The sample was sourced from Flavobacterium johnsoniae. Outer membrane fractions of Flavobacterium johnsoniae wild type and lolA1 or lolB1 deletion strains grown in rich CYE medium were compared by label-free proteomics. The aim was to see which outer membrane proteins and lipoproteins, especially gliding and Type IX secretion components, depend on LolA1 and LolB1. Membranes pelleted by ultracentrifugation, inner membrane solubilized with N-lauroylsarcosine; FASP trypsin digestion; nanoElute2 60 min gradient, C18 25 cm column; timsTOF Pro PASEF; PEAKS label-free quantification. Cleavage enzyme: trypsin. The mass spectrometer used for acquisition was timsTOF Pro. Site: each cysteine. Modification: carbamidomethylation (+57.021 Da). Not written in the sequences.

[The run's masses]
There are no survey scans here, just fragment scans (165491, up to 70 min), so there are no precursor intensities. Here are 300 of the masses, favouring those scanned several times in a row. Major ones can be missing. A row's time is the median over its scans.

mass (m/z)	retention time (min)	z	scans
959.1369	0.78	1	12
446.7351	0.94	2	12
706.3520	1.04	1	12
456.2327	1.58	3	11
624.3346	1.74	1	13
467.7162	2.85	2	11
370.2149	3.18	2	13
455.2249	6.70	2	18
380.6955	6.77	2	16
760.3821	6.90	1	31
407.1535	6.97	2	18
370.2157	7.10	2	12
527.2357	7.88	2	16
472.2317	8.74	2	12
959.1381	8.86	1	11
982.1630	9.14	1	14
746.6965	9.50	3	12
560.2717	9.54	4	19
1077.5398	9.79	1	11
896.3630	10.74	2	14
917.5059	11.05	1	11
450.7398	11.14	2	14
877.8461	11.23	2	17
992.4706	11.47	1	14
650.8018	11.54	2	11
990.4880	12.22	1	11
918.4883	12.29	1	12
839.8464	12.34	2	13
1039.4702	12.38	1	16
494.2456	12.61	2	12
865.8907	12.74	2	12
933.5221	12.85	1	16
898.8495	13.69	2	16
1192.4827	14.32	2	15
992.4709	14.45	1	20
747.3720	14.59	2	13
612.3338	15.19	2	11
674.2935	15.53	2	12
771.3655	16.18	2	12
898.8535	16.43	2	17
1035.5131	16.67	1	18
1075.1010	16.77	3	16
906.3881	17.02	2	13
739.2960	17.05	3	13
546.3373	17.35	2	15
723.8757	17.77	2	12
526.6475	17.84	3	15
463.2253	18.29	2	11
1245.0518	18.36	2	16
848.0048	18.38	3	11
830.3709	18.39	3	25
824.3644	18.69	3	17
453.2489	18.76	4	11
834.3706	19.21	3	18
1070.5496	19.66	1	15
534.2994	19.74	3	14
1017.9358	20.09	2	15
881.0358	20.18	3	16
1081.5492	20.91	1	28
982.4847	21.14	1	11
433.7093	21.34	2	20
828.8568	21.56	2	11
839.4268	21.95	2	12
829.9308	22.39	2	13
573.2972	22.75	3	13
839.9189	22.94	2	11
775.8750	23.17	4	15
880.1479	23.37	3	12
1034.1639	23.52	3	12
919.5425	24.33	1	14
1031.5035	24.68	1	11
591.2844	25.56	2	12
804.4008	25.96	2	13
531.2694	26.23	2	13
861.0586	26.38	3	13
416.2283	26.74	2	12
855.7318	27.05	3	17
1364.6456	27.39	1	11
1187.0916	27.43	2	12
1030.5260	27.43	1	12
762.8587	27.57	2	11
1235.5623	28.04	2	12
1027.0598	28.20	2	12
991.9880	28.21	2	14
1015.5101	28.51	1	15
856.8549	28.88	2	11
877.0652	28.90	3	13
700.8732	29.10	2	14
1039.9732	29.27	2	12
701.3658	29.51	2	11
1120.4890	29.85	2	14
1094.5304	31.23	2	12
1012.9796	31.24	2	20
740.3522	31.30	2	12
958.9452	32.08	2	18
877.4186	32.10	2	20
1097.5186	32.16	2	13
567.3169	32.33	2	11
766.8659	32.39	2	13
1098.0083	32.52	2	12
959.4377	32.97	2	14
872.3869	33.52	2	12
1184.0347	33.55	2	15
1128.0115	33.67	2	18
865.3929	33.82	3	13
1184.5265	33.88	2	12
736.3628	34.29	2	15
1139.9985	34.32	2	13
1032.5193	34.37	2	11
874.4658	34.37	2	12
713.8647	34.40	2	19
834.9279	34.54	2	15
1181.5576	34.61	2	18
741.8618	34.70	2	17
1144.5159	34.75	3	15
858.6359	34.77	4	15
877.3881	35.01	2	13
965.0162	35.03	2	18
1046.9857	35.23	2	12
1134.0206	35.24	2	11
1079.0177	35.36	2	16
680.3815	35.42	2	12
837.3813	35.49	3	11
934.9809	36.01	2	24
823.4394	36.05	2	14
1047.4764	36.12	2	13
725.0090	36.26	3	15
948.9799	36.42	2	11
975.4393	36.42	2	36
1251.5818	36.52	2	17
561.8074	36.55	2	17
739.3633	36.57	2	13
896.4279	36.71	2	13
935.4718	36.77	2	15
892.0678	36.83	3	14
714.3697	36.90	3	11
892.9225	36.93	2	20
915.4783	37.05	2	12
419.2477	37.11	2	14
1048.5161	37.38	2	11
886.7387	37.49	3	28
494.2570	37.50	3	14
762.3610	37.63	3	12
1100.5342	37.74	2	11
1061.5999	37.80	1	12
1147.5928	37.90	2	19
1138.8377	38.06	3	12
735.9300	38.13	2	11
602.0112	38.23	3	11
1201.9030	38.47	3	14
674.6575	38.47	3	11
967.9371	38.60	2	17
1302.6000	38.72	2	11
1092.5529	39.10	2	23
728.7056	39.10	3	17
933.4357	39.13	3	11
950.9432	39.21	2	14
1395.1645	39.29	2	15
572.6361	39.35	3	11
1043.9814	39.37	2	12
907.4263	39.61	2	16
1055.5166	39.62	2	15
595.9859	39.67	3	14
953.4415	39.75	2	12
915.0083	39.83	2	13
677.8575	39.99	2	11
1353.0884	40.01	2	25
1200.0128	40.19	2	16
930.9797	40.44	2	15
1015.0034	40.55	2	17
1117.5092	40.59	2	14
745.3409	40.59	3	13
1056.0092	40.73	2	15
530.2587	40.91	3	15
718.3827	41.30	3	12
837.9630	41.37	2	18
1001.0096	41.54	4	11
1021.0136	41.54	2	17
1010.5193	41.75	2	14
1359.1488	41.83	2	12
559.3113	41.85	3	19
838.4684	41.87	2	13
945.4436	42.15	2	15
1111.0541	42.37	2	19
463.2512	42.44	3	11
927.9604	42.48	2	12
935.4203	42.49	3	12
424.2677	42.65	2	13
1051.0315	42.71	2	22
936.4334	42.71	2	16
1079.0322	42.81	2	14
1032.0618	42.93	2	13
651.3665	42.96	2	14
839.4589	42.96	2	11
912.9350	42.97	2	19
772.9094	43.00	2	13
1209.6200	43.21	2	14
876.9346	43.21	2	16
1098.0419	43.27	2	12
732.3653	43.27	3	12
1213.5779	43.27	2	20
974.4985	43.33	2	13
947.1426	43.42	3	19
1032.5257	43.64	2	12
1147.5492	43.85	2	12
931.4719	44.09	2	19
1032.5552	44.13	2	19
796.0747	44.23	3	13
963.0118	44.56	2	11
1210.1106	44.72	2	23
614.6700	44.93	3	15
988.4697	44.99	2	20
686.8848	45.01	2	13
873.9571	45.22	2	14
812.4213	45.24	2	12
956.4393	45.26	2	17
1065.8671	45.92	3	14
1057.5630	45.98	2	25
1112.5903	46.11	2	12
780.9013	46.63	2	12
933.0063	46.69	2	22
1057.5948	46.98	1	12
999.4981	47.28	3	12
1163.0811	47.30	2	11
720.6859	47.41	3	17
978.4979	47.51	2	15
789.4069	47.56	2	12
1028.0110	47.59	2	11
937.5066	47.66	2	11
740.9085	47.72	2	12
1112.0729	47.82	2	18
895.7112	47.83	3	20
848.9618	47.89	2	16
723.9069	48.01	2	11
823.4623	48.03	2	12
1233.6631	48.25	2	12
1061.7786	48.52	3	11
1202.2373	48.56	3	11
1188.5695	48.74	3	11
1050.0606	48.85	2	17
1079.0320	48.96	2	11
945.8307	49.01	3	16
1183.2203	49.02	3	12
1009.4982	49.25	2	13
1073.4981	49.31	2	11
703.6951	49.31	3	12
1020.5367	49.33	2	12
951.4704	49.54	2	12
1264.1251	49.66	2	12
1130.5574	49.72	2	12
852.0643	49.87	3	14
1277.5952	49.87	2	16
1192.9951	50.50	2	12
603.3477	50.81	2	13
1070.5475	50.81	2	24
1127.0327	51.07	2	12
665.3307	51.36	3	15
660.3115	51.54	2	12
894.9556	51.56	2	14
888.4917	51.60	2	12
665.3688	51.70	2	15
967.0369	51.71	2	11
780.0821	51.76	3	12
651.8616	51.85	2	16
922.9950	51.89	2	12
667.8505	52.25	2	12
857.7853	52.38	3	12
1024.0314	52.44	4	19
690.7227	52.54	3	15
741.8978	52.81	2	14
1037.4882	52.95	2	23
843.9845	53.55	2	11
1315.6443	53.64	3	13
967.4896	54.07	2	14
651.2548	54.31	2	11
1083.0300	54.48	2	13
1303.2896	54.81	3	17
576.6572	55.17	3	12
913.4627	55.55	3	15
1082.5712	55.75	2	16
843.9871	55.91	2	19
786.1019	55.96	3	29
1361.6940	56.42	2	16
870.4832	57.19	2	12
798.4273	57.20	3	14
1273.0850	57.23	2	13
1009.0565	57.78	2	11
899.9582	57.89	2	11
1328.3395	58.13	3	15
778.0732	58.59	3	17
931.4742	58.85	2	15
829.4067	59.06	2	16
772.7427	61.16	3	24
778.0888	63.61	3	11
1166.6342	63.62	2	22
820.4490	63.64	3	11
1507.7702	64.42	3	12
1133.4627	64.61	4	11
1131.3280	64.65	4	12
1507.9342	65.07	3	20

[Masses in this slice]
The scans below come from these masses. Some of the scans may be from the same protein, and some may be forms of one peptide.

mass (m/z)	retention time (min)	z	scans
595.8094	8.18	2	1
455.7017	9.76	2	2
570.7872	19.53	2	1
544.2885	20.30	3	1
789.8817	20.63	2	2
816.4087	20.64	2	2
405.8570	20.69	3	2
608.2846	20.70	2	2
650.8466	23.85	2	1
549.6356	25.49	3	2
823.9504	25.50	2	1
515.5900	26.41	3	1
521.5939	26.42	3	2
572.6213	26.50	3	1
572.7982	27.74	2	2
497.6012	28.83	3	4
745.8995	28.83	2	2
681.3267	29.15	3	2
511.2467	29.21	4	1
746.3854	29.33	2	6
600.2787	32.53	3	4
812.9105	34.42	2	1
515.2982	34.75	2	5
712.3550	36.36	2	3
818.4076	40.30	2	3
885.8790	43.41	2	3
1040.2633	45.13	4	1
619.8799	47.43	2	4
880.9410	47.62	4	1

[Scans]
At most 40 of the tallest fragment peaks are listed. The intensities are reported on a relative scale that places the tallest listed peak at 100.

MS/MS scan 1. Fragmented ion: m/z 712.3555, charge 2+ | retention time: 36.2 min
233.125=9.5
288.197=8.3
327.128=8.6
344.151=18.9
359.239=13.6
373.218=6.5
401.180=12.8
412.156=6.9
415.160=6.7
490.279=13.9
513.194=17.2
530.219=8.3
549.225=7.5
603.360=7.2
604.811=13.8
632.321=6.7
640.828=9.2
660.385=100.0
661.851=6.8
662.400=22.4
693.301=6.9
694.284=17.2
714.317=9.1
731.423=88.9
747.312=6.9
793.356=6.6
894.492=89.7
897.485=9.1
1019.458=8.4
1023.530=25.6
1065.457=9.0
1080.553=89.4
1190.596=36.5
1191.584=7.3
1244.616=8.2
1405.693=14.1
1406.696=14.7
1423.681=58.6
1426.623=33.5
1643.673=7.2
Labelled peaks:
327.128	b4-NH3
344.151	b4
359.239	y3
401.180	b5
490.279	y4
513.194	b6-NH3
530.219	b6
603.360	y5
604.811	y11²⁺
660.385	y6
731.423	y7
894.492	y8
1023.530	y9
1065.457	b11
1080.553	y10
1190.596	y11-H2O
1191.584	y11-NH3
Proposed peptides:
  SGAQGEYAGLMAIR	confident
Source protein: Glycine dehydrogenase (decarboxylating) (gcvP, A5FMT0)

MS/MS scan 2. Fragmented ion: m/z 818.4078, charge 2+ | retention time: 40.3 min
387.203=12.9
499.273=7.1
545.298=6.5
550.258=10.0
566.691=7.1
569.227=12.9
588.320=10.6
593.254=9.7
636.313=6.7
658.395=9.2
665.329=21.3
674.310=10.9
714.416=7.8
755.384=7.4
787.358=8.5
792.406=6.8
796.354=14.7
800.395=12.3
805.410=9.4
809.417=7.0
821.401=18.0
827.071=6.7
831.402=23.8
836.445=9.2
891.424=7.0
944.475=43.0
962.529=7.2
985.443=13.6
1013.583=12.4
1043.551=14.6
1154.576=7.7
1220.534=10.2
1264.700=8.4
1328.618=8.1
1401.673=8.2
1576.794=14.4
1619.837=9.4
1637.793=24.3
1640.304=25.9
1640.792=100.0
Labelled peaks:
588.320	y5
593.254	b5
674.310	b6-H2O
805.410	b7
831.402	y7
944.475	y8
1043.551	y9
Proposed peptides:
  TDQFTVLNEAINDR	fairly confident
Source protein: histidine kinase (Fjoh_2019, A5FIC2)

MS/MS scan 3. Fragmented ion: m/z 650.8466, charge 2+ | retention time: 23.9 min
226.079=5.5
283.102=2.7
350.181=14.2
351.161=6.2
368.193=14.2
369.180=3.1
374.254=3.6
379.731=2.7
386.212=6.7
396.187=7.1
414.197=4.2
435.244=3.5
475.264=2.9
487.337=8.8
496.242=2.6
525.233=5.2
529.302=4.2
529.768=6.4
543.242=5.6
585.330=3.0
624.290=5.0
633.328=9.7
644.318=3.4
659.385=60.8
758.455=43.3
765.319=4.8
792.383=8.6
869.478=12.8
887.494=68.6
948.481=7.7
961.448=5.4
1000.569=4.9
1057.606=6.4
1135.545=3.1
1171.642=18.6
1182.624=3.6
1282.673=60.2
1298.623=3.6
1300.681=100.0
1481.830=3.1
Labelled peaks:
226.079	b2-H2O
283.102	b3-H2O
374.254	y3
379.731	y7²⁺
396.187	b4-H2O
414.197	b4
435.244	y8-H2O²⁺
487.337	y4
525.233	b5-H2O
529.302	y10²⁺
543.242	b5
585.330	y5-NH3
624.290	b6-H2O
659.385	y6
758.455	y7
869.478	y8-H2O
887.494	y8
1000.569	y9
1057.606	y10
1171.642	y11
1300.681	precursor
Proposed peptides:
  ENGIEVGDIAKR	confident
Source protein: Glycine dehydrogenase (decarboxylating) (gcvP, A5FMT0)

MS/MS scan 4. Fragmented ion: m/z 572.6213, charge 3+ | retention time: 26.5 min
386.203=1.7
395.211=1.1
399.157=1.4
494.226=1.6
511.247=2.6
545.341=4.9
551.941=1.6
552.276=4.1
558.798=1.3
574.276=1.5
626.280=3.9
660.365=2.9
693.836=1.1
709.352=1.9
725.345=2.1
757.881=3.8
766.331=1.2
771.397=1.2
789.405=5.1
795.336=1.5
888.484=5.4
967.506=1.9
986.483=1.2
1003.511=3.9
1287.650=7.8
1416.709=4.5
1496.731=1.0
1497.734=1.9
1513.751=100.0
Labelled peaks:
386.203	y6-H2O²⁺
395.211	y6²⁺
545.341	y4
558.798	y9²⁺
626.280	int PEGNID
660.365	y5
771.397	y6-H2O
789.405	y6
888.484	y7
986.483	y8-NH3
1003.511	y8
1287.650	y11
1416.709	y12
1496.731	y13-NH3
1513.751	y13
Proposed peptides:
  TTPEGNIDVEDLREK	confident
Source protein: Glycine dehydrogenase (decarboxylating) (gcvP, A5FMT0)

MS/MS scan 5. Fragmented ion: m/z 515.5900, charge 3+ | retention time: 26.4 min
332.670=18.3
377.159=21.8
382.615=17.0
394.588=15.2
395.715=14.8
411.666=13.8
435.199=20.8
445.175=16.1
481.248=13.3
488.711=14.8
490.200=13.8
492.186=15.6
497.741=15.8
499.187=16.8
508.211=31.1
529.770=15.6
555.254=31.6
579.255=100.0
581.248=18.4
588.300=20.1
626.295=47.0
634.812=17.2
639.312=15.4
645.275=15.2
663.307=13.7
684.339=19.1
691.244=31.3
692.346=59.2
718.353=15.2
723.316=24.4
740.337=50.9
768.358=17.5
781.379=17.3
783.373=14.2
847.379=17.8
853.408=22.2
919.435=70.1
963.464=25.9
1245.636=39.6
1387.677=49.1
Labelled peaks:
490.200	b5-H2O
508.211	b5
555.254	y4
579.255	b6
626.295	y5
692.346	b7
723.316	y6-NH3
740.337	y6
853.408	y7
Proposed peptides:
  SAT(-h2o)EHAILNANYMK	doubtful
  S(-h2o)ATEHAILNANYMK	doubtful
  SATE(-h2o)HAILNANYMK	doubtful
Localization is not certain.
Source protein: Glycine dehydrogenase (decarboxylating) (gcvP, A5FMT0), if the peptide is right

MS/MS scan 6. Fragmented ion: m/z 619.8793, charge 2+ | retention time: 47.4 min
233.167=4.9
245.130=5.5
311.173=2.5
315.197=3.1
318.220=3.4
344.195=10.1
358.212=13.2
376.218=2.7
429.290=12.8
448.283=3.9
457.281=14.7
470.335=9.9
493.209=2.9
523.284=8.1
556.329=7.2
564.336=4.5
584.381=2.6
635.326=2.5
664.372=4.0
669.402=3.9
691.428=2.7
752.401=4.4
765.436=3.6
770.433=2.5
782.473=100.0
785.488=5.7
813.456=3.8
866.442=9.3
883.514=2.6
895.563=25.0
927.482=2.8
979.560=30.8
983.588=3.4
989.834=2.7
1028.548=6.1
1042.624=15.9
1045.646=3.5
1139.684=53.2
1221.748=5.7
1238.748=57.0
Labelled peaks:
245.130	int PF
344.195	b3
358.212	int PFL
448.283	y8²⁺
457.281	b4
470.335	y4
523.284	int PTNPI
584.381	y5
752.401	b7-NH3
765.436	y7-NH3
782.473	y7
895.563	y8
979.560	b9
1042.624	y9
1139.684	y10
1238.748	precursor
Proposed peptides:
  VPFLPTNPILK	confident
Source protein: Glycine dehydrogenase (decarboxylating) (gcvP, A5FMT0)

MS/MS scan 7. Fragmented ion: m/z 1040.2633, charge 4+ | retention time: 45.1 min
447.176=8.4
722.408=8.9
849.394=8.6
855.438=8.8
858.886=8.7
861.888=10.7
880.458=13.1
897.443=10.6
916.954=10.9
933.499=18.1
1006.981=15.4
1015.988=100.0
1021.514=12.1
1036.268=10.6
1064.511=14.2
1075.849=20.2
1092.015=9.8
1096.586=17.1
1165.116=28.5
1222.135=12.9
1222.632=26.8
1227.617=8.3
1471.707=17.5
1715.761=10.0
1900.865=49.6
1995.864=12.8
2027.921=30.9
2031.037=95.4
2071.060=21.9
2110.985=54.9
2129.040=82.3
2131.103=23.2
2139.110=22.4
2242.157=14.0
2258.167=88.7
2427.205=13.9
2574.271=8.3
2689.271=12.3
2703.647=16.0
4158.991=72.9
Labelled peaks:
849.394	b16-H2O²⁺
880.458	y16²⁺
933.499	b9
1064.511	b20²⁺
1075.849	y30³⁺
1096.586	b10
1165.116	y22²⁺
1222.135	y23²⁺
1222.632	y23²⁺ 13C
1227.617	b11
1715.761	b16
1900.865	b18
2031.037	y19
2110.985	b20-NH3
2258.167	y21
2574.271	y24
Proposed peptides:
  LIHENGGLVYMDGANMNAQVGLTNPATIGADVCHLNLHK	tentative
Source protein: Glycine dehydrogenase (decarboxylating) (gcvP, A5FMT0), if the peptide is right

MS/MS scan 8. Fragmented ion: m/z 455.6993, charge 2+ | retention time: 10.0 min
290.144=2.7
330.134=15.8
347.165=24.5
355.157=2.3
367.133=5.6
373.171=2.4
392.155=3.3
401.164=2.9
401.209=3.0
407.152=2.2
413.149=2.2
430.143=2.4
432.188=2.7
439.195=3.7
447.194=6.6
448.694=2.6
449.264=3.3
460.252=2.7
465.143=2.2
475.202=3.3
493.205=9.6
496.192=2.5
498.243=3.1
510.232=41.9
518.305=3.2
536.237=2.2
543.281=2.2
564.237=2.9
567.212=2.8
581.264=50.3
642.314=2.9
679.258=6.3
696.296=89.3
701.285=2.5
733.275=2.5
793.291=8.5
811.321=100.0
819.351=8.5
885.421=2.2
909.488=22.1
Labelled peaks:
290.144	y2
330.134	b3
347.165	y3
373.171	a4
401.164	b4
447.194	precursor-NH3²⁺
493.205	y4-NH3
510.232	y4
536.237	a5
564.237	b5
581.264	y5
679.258	y6-NH3
696.296	y6
811.321	y7
Proposed peptides:
  VDDAYGDR	confident
Source protein: Glycine dehydrogenase (decarboxylating) (gcvP, A5FMT0)

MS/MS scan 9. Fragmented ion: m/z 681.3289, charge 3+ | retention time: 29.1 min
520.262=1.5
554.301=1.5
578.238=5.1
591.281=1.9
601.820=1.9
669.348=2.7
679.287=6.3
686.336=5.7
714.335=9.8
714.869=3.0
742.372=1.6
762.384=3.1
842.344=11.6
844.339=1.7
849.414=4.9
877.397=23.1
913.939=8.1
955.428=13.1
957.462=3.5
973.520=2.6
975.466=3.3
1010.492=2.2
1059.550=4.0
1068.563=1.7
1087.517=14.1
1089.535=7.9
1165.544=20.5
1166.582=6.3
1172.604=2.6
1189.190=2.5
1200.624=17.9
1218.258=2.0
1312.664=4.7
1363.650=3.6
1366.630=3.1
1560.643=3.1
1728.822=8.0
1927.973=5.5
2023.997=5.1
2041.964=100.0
Labelled peaks:
578.238	y5
679.287	y6
686.336	a6
714.335	b6
842.344	y7
877.397	b7
955.428	y8
1087.517	b9
1165.544	y10
1200.624	b10
2041.964	precursor
Proposed peptides:
  SRFEGHYPILYTGECGR	fairly confident
Source protein: Glycine dehydrogenase (decarboxylating) (gcvP, A5FMT0)

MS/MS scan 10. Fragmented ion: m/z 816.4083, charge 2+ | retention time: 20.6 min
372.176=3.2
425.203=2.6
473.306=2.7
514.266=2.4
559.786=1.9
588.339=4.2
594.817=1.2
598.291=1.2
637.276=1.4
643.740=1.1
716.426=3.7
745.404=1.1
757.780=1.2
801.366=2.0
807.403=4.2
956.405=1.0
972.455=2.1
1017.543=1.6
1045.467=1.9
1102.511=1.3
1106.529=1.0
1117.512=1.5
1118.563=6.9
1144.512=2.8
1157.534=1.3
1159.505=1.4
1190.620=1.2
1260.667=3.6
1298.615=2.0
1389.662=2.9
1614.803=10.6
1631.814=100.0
Labelled peaks:
372.176	b3
425.203	b4-H2O
473.306	y4
559.786	y10²⁺
588.339	y5
637.276	b12²⁺
716.426	y6
801.366	b8
807.403	precursor-H2O²⁺
1118.563	y10
1159.505	b11
1389.662	y13
1631.814	precursor
Proposed peptides:
  EIEAATADDKN(deam)NVLK	confident
Source protein: Glycine dehydrogenase (decarboxylating) (gcvP, A5FMT0)

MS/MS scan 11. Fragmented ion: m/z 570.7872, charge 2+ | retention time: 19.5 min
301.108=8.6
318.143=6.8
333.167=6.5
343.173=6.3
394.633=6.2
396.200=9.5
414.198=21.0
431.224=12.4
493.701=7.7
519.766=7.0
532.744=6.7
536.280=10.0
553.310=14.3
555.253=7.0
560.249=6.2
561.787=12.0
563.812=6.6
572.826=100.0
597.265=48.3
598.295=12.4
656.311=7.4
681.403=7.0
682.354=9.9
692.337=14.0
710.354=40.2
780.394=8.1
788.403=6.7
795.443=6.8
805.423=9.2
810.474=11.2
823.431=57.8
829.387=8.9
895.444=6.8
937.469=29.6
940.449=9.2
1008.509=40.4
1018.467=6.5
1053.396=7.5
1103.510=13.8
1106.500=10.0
Labelled peaks:
318.143	y3
414.198	y4-NH3
431.224	y4
561.787	precursor-H2O²⁺
597.265	b6
682.354	a7
692.337	b7-H2O
710.354	b7
805.423	b8-H2O
823.431	b8
937.469	b9
1008.509	b10
Proposed peptides:
  SATEHAILNAN	confident
Source protein: Glycine dehydrogenase (decarboxylating) (gcvP, A5FMT0)

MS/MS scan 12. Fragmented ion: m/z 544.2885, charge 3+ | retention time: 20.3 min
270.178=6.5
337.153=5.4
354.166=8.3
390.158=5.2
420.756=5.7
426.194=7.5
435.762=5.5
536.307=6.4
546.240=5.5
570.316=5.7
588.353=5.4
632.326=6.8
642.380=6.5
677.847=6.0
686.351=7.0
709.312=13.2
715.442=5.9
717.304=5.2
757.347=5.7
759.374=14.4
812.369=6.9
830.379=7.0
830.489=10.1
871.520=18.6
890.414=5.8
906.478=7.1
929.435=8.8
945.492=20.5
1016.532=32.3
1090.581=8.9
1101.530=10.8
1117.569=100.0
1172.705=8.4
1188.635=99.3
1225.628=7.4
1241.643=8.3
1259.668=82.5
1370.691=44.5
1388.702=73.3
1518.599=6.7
Labelled peaks:
354.166	b3-H2O
570.316	y5-NH3
686.351	y13-NH3²⁺
715.442	y6
830.489	y7
945.492	y8
1016.532	y9
1117.569	y10
1188.635	y11
1241.643	y12-H2O
1259.668	y12
1370.691	y13-H2O
1388.702	y13
Proposed peptides:
  EIEAATADDKNNVLK	fairly confident
Source protein: Glycine dehydrogenase (decarboxylating) (gcvP, A5FMT0)

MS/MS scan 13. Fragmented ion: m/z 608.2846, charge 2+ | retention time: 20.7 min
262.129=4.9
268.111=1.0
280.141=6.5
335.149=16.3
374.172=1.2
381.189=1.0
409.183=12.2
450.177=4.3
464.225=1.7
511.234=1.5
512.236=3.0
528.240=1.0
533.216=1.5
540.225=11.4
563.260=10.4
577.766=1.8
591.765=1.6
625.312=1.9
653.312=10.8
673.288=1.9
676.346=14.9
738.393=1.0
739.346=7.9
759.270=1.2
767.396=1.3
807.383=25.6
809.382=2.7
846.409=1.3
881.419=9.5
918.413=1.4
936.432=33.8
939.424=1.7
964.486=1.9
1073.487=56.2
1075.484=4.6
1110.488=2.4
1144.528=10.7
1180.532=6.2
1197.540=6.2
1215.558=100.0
Labelled peaks:
262.129	b3-H2O
280.141	b3
335.149	y2
374.172	int EMI
381.189	a4
409.183	b4
450.177	y3
511.234	int HEMI
528.240	y8-H2O²⁺
540.225	b5
563.260	y4
625.312	a6
653.312	b6
676.346	y5
807.383	y6
881.419	b8
918.413	y7-H2O
936.432	y7
1073.487	y8
1144.528	y9
1215.558	precursor
Proposed peptides:
  AAHEMILDCR	confident
Source protein: Glycine dehydrogenase (decarboxylating) (gcvP, A5FMT0)

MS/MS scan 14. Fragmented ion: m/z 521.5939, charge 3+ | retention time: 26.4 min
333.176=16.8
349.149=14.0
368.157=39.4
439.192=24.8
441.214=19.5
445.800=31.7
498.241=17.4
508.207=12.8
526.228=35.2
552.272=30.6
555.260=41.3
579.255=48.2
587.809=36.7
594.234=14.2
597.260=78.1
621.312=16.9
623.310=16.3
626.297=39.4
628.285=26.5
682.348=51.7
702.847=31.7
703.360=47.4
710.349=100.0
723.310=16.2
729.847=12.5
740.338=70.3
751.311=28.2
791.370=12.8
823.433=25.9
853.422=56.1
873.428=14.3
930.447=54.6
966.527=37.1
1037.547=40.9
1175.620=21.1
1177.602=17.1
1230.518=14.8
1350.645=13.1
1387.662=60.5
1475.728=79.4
Compared with scan 11, this peptide measures about 422.20 Da heavier. Recurring here: that scan's b6, b7 and b8. Shifted by that mass: scan 11's y3 to 740.338 (y6 here), y4 to 853.422 (y7 here).
Labelled peaks:
349.149	int ANY
368.157	int TEH
439.192	int ATEH
441.214	y3
508.207	b5-H2O
526.228	b5
555.260	y4
579.255	b6-H2O
587.809	y10²⁺
597.260	b6
626.297	y5
682.348	a7
702.847	y12²⁺
710.349	b7
723.310	y6-NH3
729.847	y13-NH3²⁺
740.338	y6
823.433	b8
853.422	y7
1037.547	y9
1387.662	y12-NH3
1475.728	y13
Proposed peptides:
  SATEHAILNANYMK	confident
Source protein: Glycine dehydrogenase (decarboxylating) (gcvP, A5FMT0)

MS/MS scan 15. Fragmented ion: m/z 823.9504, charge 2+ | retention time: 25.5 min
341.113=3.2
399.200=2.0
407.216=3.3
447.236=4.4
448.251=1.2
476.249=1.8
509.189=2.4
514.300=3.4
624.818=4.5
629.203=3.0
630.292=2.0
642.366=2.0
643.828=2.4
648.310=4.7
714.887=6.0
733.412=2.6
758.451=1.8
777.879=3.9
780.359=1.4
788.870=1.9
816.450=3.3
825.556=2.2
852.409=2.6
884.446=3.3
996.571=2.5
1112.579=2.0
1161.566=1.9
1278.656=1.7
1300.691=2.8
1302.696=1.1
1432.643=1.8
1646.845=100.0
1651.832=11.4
Labelled peaks:
476.249	b4
630.292	b6-NH3
642.366	y6-NH3
714.887	y13²⁺
758.451	y7
1300.691	y12
Proposed peptides:
  AFKENGIEVGDIAKR	fairly confident
Source protein: Glycine dehydrogenase (decarboxylating) (gcvP, A5FMT0)

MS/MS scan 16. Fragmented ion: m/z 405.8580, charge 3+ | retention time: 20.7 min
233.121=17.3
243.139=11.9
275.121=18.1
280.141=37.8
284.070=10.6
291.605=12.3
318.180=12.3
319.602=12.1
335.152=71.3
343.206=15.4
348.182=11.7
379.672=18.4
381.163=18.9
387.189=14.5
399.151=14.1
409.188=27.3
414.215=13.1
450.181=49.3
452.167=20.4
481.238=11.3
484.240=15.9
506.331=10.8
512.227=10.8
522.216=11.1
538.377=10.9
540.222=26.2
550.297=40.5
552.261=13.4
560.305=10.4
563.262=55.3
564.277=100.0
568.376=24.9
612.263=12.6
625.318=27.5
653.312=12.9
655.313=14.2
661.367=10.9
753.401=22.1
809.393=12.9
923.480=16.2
The same neutral mass as scan 13, in a different charge state and at about the same time. Shared peaks include scan 13's b3, b4, b5, b6, y2, y3 and y4.
Labelled peaks:
280.141	b3
335.152	y2
409.188	b4
450.181	y3
512.227	b9-H2O²⁺
522.216	b5-H2O
540.222	b5
563.262	y4
625.318	a6
653.312	b6
Proposed peptides:
  AAHEMILDCR	confident
Source protein: Glycine dehydrogenase (decarboxylating) (gcvP, A5FMT0)

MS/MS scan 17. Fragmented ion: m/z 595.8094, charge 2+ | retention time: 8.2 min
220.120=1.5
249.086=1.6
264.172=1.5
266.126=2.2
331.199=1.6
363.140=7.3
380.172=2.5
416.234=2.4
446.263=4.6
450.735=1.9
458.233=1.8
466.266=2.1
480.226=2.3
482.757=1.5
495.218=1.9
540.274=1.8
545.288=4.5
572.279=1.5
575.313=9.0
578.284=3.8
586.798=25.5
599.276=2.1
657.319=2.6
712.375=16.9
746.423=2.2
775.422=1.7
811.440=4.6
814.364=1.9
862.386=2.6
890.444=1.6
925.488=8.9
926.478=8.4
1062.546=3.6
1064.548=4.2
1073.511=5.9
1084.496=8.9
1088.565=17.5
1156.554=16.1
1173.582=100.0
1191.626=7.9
Labelled peaks:
266.126	b2
363.140	b3-NH3
380.172	b3
575.313	y5
586.798	precursor-H2O²⁺
599.276	b5-NH3
712.375	y6
811.440	y7
814.364	b7-H2O
925.488	y8
1062.546	y9
Proposed peptides:
  QHNVHESIAR	confident
Source protein: XRE family transcriptional regulator (Fjoh_3555, A5FE05)

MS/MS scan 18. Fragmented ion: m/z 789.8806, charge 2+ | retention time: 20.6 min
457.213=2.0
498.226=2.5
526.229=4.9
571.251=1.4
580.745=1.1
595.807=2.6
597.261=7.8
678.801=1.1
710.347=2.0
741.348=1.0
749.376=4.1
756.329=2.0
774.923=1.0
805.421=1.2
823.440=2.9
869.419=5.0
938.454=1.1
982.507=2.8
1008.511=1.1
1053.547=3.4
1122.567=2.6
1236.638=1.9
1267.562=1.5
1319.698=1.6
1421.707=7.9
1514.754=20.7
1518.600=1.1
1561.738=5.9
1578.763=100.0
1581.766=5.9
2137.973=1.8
Relative to scan 14, the neutral mass is about 15.99 Da heavier. The peaks in common include scan 14's b5, b6, b7 and b8. Shifted by that mass, divided by the ion's charge: that scan's y4 to 571.251, y6 to 756.329, y7 to 869.419, y9 to 1053.547, y10²⁺ to 595.807.
Labelled peaks:
457.213	y3
526.229	b5
571.251	y4
595.807	y10²⁺
597.261	b6
710.347	b7
756.329	y6
805.421	b8-H2O
823.440	b8
869.419	y7
982.507	y8
1008.511	b10
1053.547	y9
1122.567	b11
1578.763	precursor
Proposed peptides:
  SATEHAILNANYM(ox)K	confident
Source protein: Glycine dehydrogenase (decarboxylating) (gcvP, A5FMT0)

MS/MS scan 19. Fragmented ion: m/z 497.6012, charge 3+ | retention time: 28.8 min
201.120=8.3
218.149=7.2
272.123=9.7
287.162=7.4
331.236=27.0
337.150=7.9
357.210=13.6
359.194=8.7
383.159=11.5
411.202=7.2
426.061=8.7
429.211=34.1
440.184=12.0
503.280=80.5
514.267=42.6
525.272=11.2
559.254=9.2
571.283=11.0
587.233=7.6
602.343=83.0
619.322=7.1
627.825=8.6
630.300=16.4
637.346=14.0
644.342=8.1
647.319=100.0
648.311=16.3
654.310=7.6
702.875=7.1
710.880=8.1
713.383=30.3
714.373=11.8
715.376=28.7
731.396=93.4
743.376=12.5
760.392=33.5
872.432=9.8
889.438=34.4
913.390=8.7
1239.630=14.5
Labelled peaks:
201.120	y2-NH3
218.149	y2
272.123	int VGD
331.236	y3
429.211	int KENG
503.280	y5
514.267	b10-H2O²⁺
602.343	y6
619.322	a6
630.300	b6-NH3
647.319	b6
713.383	y7-H2O
714.373	y7-NH3
731.396	y7
743.376	b7-NH3
760.392	b7
872.432	b8-NH3
889.438	b8
Proposed peptides:
  AFKENGIEVGDIAK	fairly confident
Source protein: Glycine dehydrogenase (decarboxylating) (gcvP, A5FMT0)

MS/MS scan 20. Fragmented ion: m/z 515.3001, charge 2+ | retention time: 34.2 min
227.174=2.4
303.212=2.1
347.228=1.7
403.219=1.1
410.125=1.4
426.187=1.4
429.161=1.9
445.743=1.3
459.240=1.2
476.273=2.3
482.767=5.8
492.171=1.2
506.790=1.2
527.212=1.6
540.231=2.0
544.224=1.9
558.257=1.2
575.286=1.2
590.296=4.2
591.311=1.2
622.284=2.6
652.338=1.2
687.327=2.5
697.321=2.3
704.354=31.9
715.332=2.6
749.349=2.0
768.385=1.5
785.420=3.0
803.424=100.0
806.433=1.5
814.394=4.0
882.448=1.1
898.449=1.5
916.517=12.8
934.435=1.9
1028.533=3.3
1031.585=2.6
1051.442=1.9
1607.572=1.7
Labelled peaks: none made
Proposed peptides: unknown

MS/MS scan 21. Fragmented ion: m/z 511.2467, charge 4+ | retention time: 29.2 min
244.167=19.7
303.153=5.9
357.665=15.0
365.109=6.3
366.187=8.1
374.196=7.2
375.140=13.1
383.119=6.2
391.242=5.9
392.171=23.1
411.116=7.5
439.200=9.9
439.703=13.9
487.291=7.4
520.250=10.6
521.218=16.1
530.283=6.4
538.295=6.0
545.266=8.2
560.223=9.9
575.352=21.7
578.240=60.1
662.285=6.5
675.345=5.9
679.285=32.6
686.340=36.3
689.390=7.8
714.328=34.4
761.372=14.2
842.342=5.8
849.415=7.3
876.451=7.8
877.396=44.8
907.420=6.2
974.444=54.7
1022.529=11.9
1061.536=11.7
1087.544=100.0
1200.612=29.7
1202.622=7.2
The same neutral mass as scan 9, in a different charge state and at about the same time. Recurring here: scan 9's b6, b7, b10, y5, y6 and y7.
Labelled peaks:
357.665	b6²⁺
375.140	y3-NH3
392.171	y3
439.200	b7²⁺
487.291	int YPIL
520.250	b4
521.218	y4
560.223	y5-H2O
578.240	y5
679.285	y6
686.340	a6
714.328	b6
761.372	b13²⁺
842.342	y7
877.396	b7
974.444	b8
1087.544	b9
1200.612	b10
Proposed peptides:
  SRFEGHYPILYTGECGR	confident
Source protein: Glycine dehydrogenase (decarboxylating) (gcvP, A5FMT0)

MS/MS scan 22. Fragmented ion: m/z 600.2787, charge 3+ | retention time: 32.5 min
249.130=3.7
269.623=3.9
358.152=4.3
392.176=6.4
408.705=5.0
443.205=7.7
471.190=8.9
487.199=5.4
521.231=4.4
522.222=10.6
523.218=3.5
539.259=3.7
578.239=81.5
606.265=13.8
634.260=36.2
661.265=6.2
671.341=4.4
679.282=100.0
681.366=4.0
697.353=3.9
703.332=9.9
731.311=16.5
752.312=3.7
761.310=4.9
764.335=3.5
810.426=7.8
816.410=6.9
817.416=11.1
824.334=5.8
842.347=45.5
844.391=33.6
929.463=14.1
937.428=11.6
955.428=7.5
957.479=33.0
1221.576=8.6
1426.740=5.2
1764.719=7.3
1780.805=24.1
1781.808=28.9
Relative to scan 21, the neutral mass is about 243.14 Da lighter. Shared peaks include scan 21's y3, y5, y6 and y7. Moved by the same mass: that scan's b6 to 471.190 (b4 here), b7 to 634.260 (b5 here), b8 to 731.311 (b6 here), b9 to 844.391 (b7 here), b10 to 957.479 (b8 here).
Labelled peaks:
358.152	int GHY
392.176	y3
443.205	a4
471.190	b4
578.239	y5
606.265	a5
634.260	b5
661.265	y6-H2O
679.282	y6
731.311	b6
824.334	y7-H2O
842.347	y7
844.391	b7
937.428	y8-H2O
955.428	y8
957.479	b8
1221.576	b10
Proposed peptides:
  FEGHYPILYTGECGR	confident
Source protein: Glycine dehydrogenase (decarboxylating) (gcvP, A5FMT0)

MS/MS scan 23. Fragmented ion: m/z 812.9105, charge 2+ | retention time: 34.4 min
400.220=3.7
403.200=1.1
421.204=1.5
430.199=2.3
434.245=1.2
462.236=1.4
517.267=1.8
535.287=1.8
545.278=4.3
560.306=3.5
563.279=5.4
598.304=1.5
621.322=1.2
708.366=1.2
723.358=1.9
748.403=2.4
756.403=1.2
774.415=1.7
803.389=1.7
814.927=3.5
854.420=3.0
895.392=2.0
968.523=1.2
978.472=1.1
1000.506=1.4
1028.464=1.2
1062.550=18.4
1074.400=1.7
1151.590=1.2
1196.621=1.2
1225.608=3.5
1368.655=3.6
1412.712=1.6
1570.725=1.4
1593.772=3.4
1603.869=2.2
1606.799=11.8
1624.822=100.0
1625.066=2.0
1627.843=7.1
Labelled peaks:
400.220	b4
403.200	int AAYP
430.199	y4-NH3
535.287	a5
545.278	b5-H2O
560.306	y5
563.279	b5
723.358	y6
748.403	y13²⁺
756.403	b7-NH3
1062.550	y9
1225.608	y10
1624.822	precursor
Proposed peptides:
  EKAAYPLEYIADNK	fairly confident
Source protein: Glycine dehydrogenase (decarboxylating) (gcvP, A5FMT0)

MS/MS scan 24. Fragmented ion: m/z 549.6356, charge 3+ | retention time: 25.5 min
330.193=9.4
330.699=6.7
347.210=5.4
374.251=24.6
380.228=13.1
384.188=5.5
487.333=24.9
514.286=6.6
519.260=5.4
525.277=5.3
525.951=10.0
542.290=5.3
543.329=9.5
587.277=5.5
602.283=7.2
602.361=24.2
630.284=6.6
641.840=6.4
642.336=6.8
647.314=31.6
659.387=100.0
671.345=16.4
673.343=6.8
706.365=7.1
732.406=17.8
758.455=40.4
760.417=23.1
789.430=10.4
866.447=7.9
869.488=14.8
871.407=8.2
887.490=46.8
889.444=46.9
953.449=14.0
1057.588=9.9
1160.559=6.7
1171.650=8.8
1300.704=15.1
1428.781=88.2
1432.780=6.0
Against scan 19, the neutral mass is about 156.10 Da heavier. Shared peaks include scan 19's b6 and b8. Moved by the same mass: that scan's y2 to 374.251 (y3 here), y3 to 487.333 (y4 here), y5 to 659.387 (y6 here), y6 to 758.455 (y7 here), y7 to 887.490 (y8 here).
Labelled peaks:
330.193	y6²⁺
347.210	b3
374.251	y3
487.333	y4
519.260	int FKEN
525.951	y14³⁺
602.361	y5
630.284	b6-NH3
641.840	y12-H2O²⁺
642.336	y12-NH3²⁺
647.314	b6
659.387	y6
758.455	y7
869.488	y8-H2O
887.490	y8
889.444	b8
1057.588	y10
1160.559	b11
1171.650	y11
1300.704	y12
1428.781	y13
Proposed peptides:
  AFKENGIEVGDIAKR	confident
Source protein: Glycine dehydrogenase (decarboxylating) (gcvP, A5FMT0)

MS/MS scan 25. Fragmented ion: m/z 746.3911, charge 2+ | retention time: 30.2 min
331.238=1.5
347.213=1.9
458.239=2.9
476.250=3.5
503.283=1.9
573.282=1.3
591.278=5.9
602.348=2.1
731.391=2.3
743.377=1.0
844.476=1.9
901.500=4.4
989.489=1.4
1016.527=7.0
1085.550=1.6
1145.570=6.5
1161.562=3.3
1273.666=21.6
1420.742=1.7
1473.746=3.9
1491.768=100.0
Relative to scan 19, this peptide measures about 0.99 Da heavier. Shared peaks include scan 19's y3, y5, y6 and y7.
Labelled peaks:
331.238	y3
347.213	b3
458.239	b4-H2O
476.250	b4
503.283	y5
573.282	y11²⁺
591.278	b5
602.348	y6
731.391	y7
743.377	b7-H2O
844.476	y8
901.500	y9
989.489	b9
1016.527	y10
1145.570	y11
1161.562	b11
1273.666	y12
1420.742	y13
1491.768	precursor
Proposed peptides:
  AFKEN(deam)GIEVGDIAK	confident
Source protein: Glycine dehydrogenase (decarboxylating) (gcvP, A5FMT0)

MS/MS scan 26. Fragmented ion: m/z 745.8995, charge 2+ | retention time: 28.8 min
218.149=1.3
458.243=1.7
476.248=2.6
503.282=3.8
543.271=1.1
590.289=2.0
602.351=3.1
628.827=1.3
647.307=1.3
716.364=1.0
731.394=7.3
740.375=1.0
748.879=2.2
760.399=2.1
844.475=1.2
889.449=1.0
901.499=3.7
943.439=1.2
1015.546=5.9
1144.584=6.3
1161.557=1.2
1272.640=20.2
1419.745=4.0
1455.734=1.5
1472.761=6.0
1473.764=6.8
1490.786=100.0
Same neutral mass as scan 19, at another charge and at about the same time. Recurring here: scan 19's b6, b7, b8, y2, y5, y6 and y7.
Labelled peaks:
218.149	y2
458.243	b4-H2O
476.248	b4
503.282	y5
590.289	b5
602.351	y6
647.307	b6
731.394	y7
760.399	b7
844.475	y8
889.449	b8
901.499	y9
1015.546	y10
1144.584	y11
1419.745	y13
1490.786	precursor
Proposed peptides:
  AFKENGIEVGDIAK	confident
Source protein: Glycine dehydrogenase (decarboxylating) (gcvP, A5FMT0)

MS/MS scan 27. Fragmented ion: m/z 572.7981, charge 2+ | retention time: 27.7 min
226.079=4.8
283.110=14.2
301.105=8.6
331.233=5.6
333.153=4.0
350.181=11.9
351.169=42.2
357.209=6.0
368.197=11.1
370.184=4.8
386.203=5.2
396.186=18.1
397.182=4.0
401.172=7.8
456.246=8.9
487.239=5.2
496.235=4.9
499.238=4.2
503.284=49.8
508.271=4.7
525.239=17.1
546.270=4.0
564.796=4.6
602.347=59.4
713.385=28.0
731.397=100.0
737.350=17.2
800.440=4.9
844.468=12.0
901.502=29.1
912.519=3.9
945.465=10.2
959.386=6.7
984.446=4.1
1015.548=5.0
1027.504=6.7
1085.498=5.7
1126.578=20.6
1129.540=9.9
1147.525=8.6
Relative to scan 3, the neutral mass is about 156.10 Da lighter. Moved by the same mass: that scan's y4 to 331.233 (y3 here), y6 to 503.284 (y5 here), y7 to 602.347 (y6 here), y8 to 731.397 (y7 here), y9 to 844.468 (y8 here).
Labelled peaks:
226.079	b2-H2O
331.233	y3
396.186	b4-H2O
503.284	y5
508.271	y10²⁺
525.239	b5-H2O
602.347	y6
713.385	y7-H2O
731.397	y7
844.468	y8
901.502	y9
1015.548	y10
Proposed peptides:
  ENGIEVGDIAK	confident
Source protein: Glycine dehydrogenase (decarboxylating) (gcvP, A5FMT0)

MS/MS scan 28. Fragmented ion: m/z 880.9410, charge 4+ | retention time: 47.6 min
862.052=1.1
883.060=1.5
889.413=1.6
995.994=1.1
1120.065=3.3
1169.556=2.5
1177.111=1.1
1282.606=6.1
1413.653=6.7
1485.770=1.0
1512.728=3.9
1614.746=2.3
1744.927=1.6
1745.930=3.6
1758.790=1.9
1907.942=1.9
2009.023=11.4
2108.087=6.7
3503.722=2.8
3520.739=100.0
Labelled peaks:
995.994	y18-H2O²⁺
1120.065	y20²⁺
1169.556	b21-NH3²⁺
1282.606	b11
1413.653	b12
1512.728	b13
1744.927	y16
1758.790	b15-H2O
1907.942	y17
2009.023	y18
2108.087	y19
3520.739	precursor
Proposed peptides:
  AIEHKDDLSCLMVTYPSTHGVFESSIIEITK	tentative
Source protein: Glycine dehydrogenase (decarboxylating) (gcvP, A5FMT0), if the peptide is right

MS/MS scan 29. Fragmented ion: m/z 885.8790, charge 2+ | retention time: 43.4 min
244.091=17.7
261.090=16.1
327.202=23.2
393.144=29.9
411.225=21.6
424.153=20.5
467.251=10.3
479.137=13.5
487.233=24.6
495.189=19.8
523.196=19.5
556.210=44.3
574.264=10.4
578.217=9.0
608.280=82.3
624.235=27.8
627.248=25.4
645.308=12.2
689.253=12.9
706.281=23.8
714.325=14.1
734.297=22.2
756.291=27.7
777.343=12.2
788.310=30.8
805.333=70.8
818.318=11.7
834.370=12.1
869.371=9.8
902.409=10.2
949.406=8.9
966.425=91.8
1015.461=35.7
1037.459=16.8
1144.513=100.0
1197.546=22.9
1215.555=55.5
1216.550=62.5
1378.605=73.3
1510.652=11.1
Labelled peaks:
244.091	y2-H2O
261.090	int ME
327.202	b3
393.144	y3
411.225	int APIE
424.153	int YME
479.137	int CSCA
487.233	b4
495.189	int EAYM
556.210	y4
574.264	b5
627.248	y5
734.297	b6
756.291	y6
777.343	a7
788.310	b7-NH3
805.333	b7
869.371	y7
949.406	y8-NH3
966.425	y8
1015.461	b9
1037.459	y9
1144.513	b10
1197.546	b11-H2O
1215.555	b11
1216.550	b11 13C
1378.605	b12
Proposed peptides:
  NLVCSCAPIEAYMEN	confident
Source protein: Glycine dehydrogenase (decarboxylating) (gcvP, A5FMT0)

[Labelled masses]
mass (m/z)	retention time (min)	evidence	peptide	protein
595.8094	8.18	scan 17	QHNVHESIAR	XRE family transcriptional regulator (A5FE05)
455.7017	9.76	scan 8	VDDAYGDR	gcvP
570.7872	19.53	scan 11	SATEHAILNAN	gcvP
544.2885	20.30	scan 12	EIEAATADDKNNVLK	gcvP
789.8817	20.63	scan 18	SATEHAILNANYM(ox)K	gcvP
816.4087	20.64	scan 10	EIEAATADDKN(deam)NVLK	gcvP
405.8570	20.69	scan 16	AAHEMILDCR	gcvP
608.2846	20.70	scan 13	AAHEMILDCR	gcvP
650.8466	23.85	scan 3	ENGIEVGDIAKR	gcvP
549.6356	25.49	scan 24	AFKENGIEVGDIAKR	gcvP
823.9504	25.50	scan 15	AFKENGIEVGDIAKR	gcvP
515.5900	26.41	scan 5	SAT(-h2o)EHAILNANYMK (only a guess)	gcvP, if the peptide is right
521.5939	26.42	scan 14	SATEHAILNANYMK	gcvP
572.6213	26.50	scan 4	TTPEGNIDVEDLREK	gcvP
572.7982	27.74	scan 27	ENGIEVGDIAK	gcvP
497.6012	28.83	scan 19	AFKENGIEVGDIAK	gcvP
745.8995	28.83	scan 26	AFKENGIEVGDIAK	gcvP
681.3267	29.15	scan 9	SRFEGHYPILYTGECGR	gcvP
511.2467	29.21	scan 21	SRFEGHYPILYTGECGR	gcvP
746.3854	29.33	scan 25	AFKEN(deam)GIEVGDIAK	gcvP
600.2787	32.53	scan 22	FEGHYPILYTGECGR	gcvP
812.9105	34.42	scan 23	EKAAYPLEYIADNK	gcvP
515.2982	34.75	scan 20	not assigned	-
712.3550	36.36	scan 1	SGAQGEYAGLMAIR	gcvP
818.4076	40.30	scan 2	TDQFTVLNEAINDR	histidine kinase (A5FIC2)
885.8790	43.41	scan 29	NLVCSCAPIEAYMEN	gcvP
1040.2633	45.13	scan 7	LIHENGGLVYMDGANMNAQVGLTNPATIGADVCHLNLHK (uncertain)	gcvP, if the peptide is right
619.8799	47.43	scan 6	VPFLPTNPILK	gcvP
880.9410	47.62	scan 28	AIEHKDDLSCLMVTYPSTHGVFESSIIEITK (uncertain)	gcvP, if the peptide is right

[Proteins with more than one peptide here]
- Scans 1, 3, 4, 6, 8, 9, 10, 11, 12, 13, 14, 15, 16, 18, 19, 21, 22, 23, 24, 25, 26, 27 and 29: 16 peptides of Glycine dehydrogenase (decarboxylating) (gcvP, A5FMT0). These scans cover residues 563-576, 616-630, 723-733, 771-826, 871-885, 906-919 and 927-949 of its 949 residues. Scans 5, 7 and 28 may belong here too.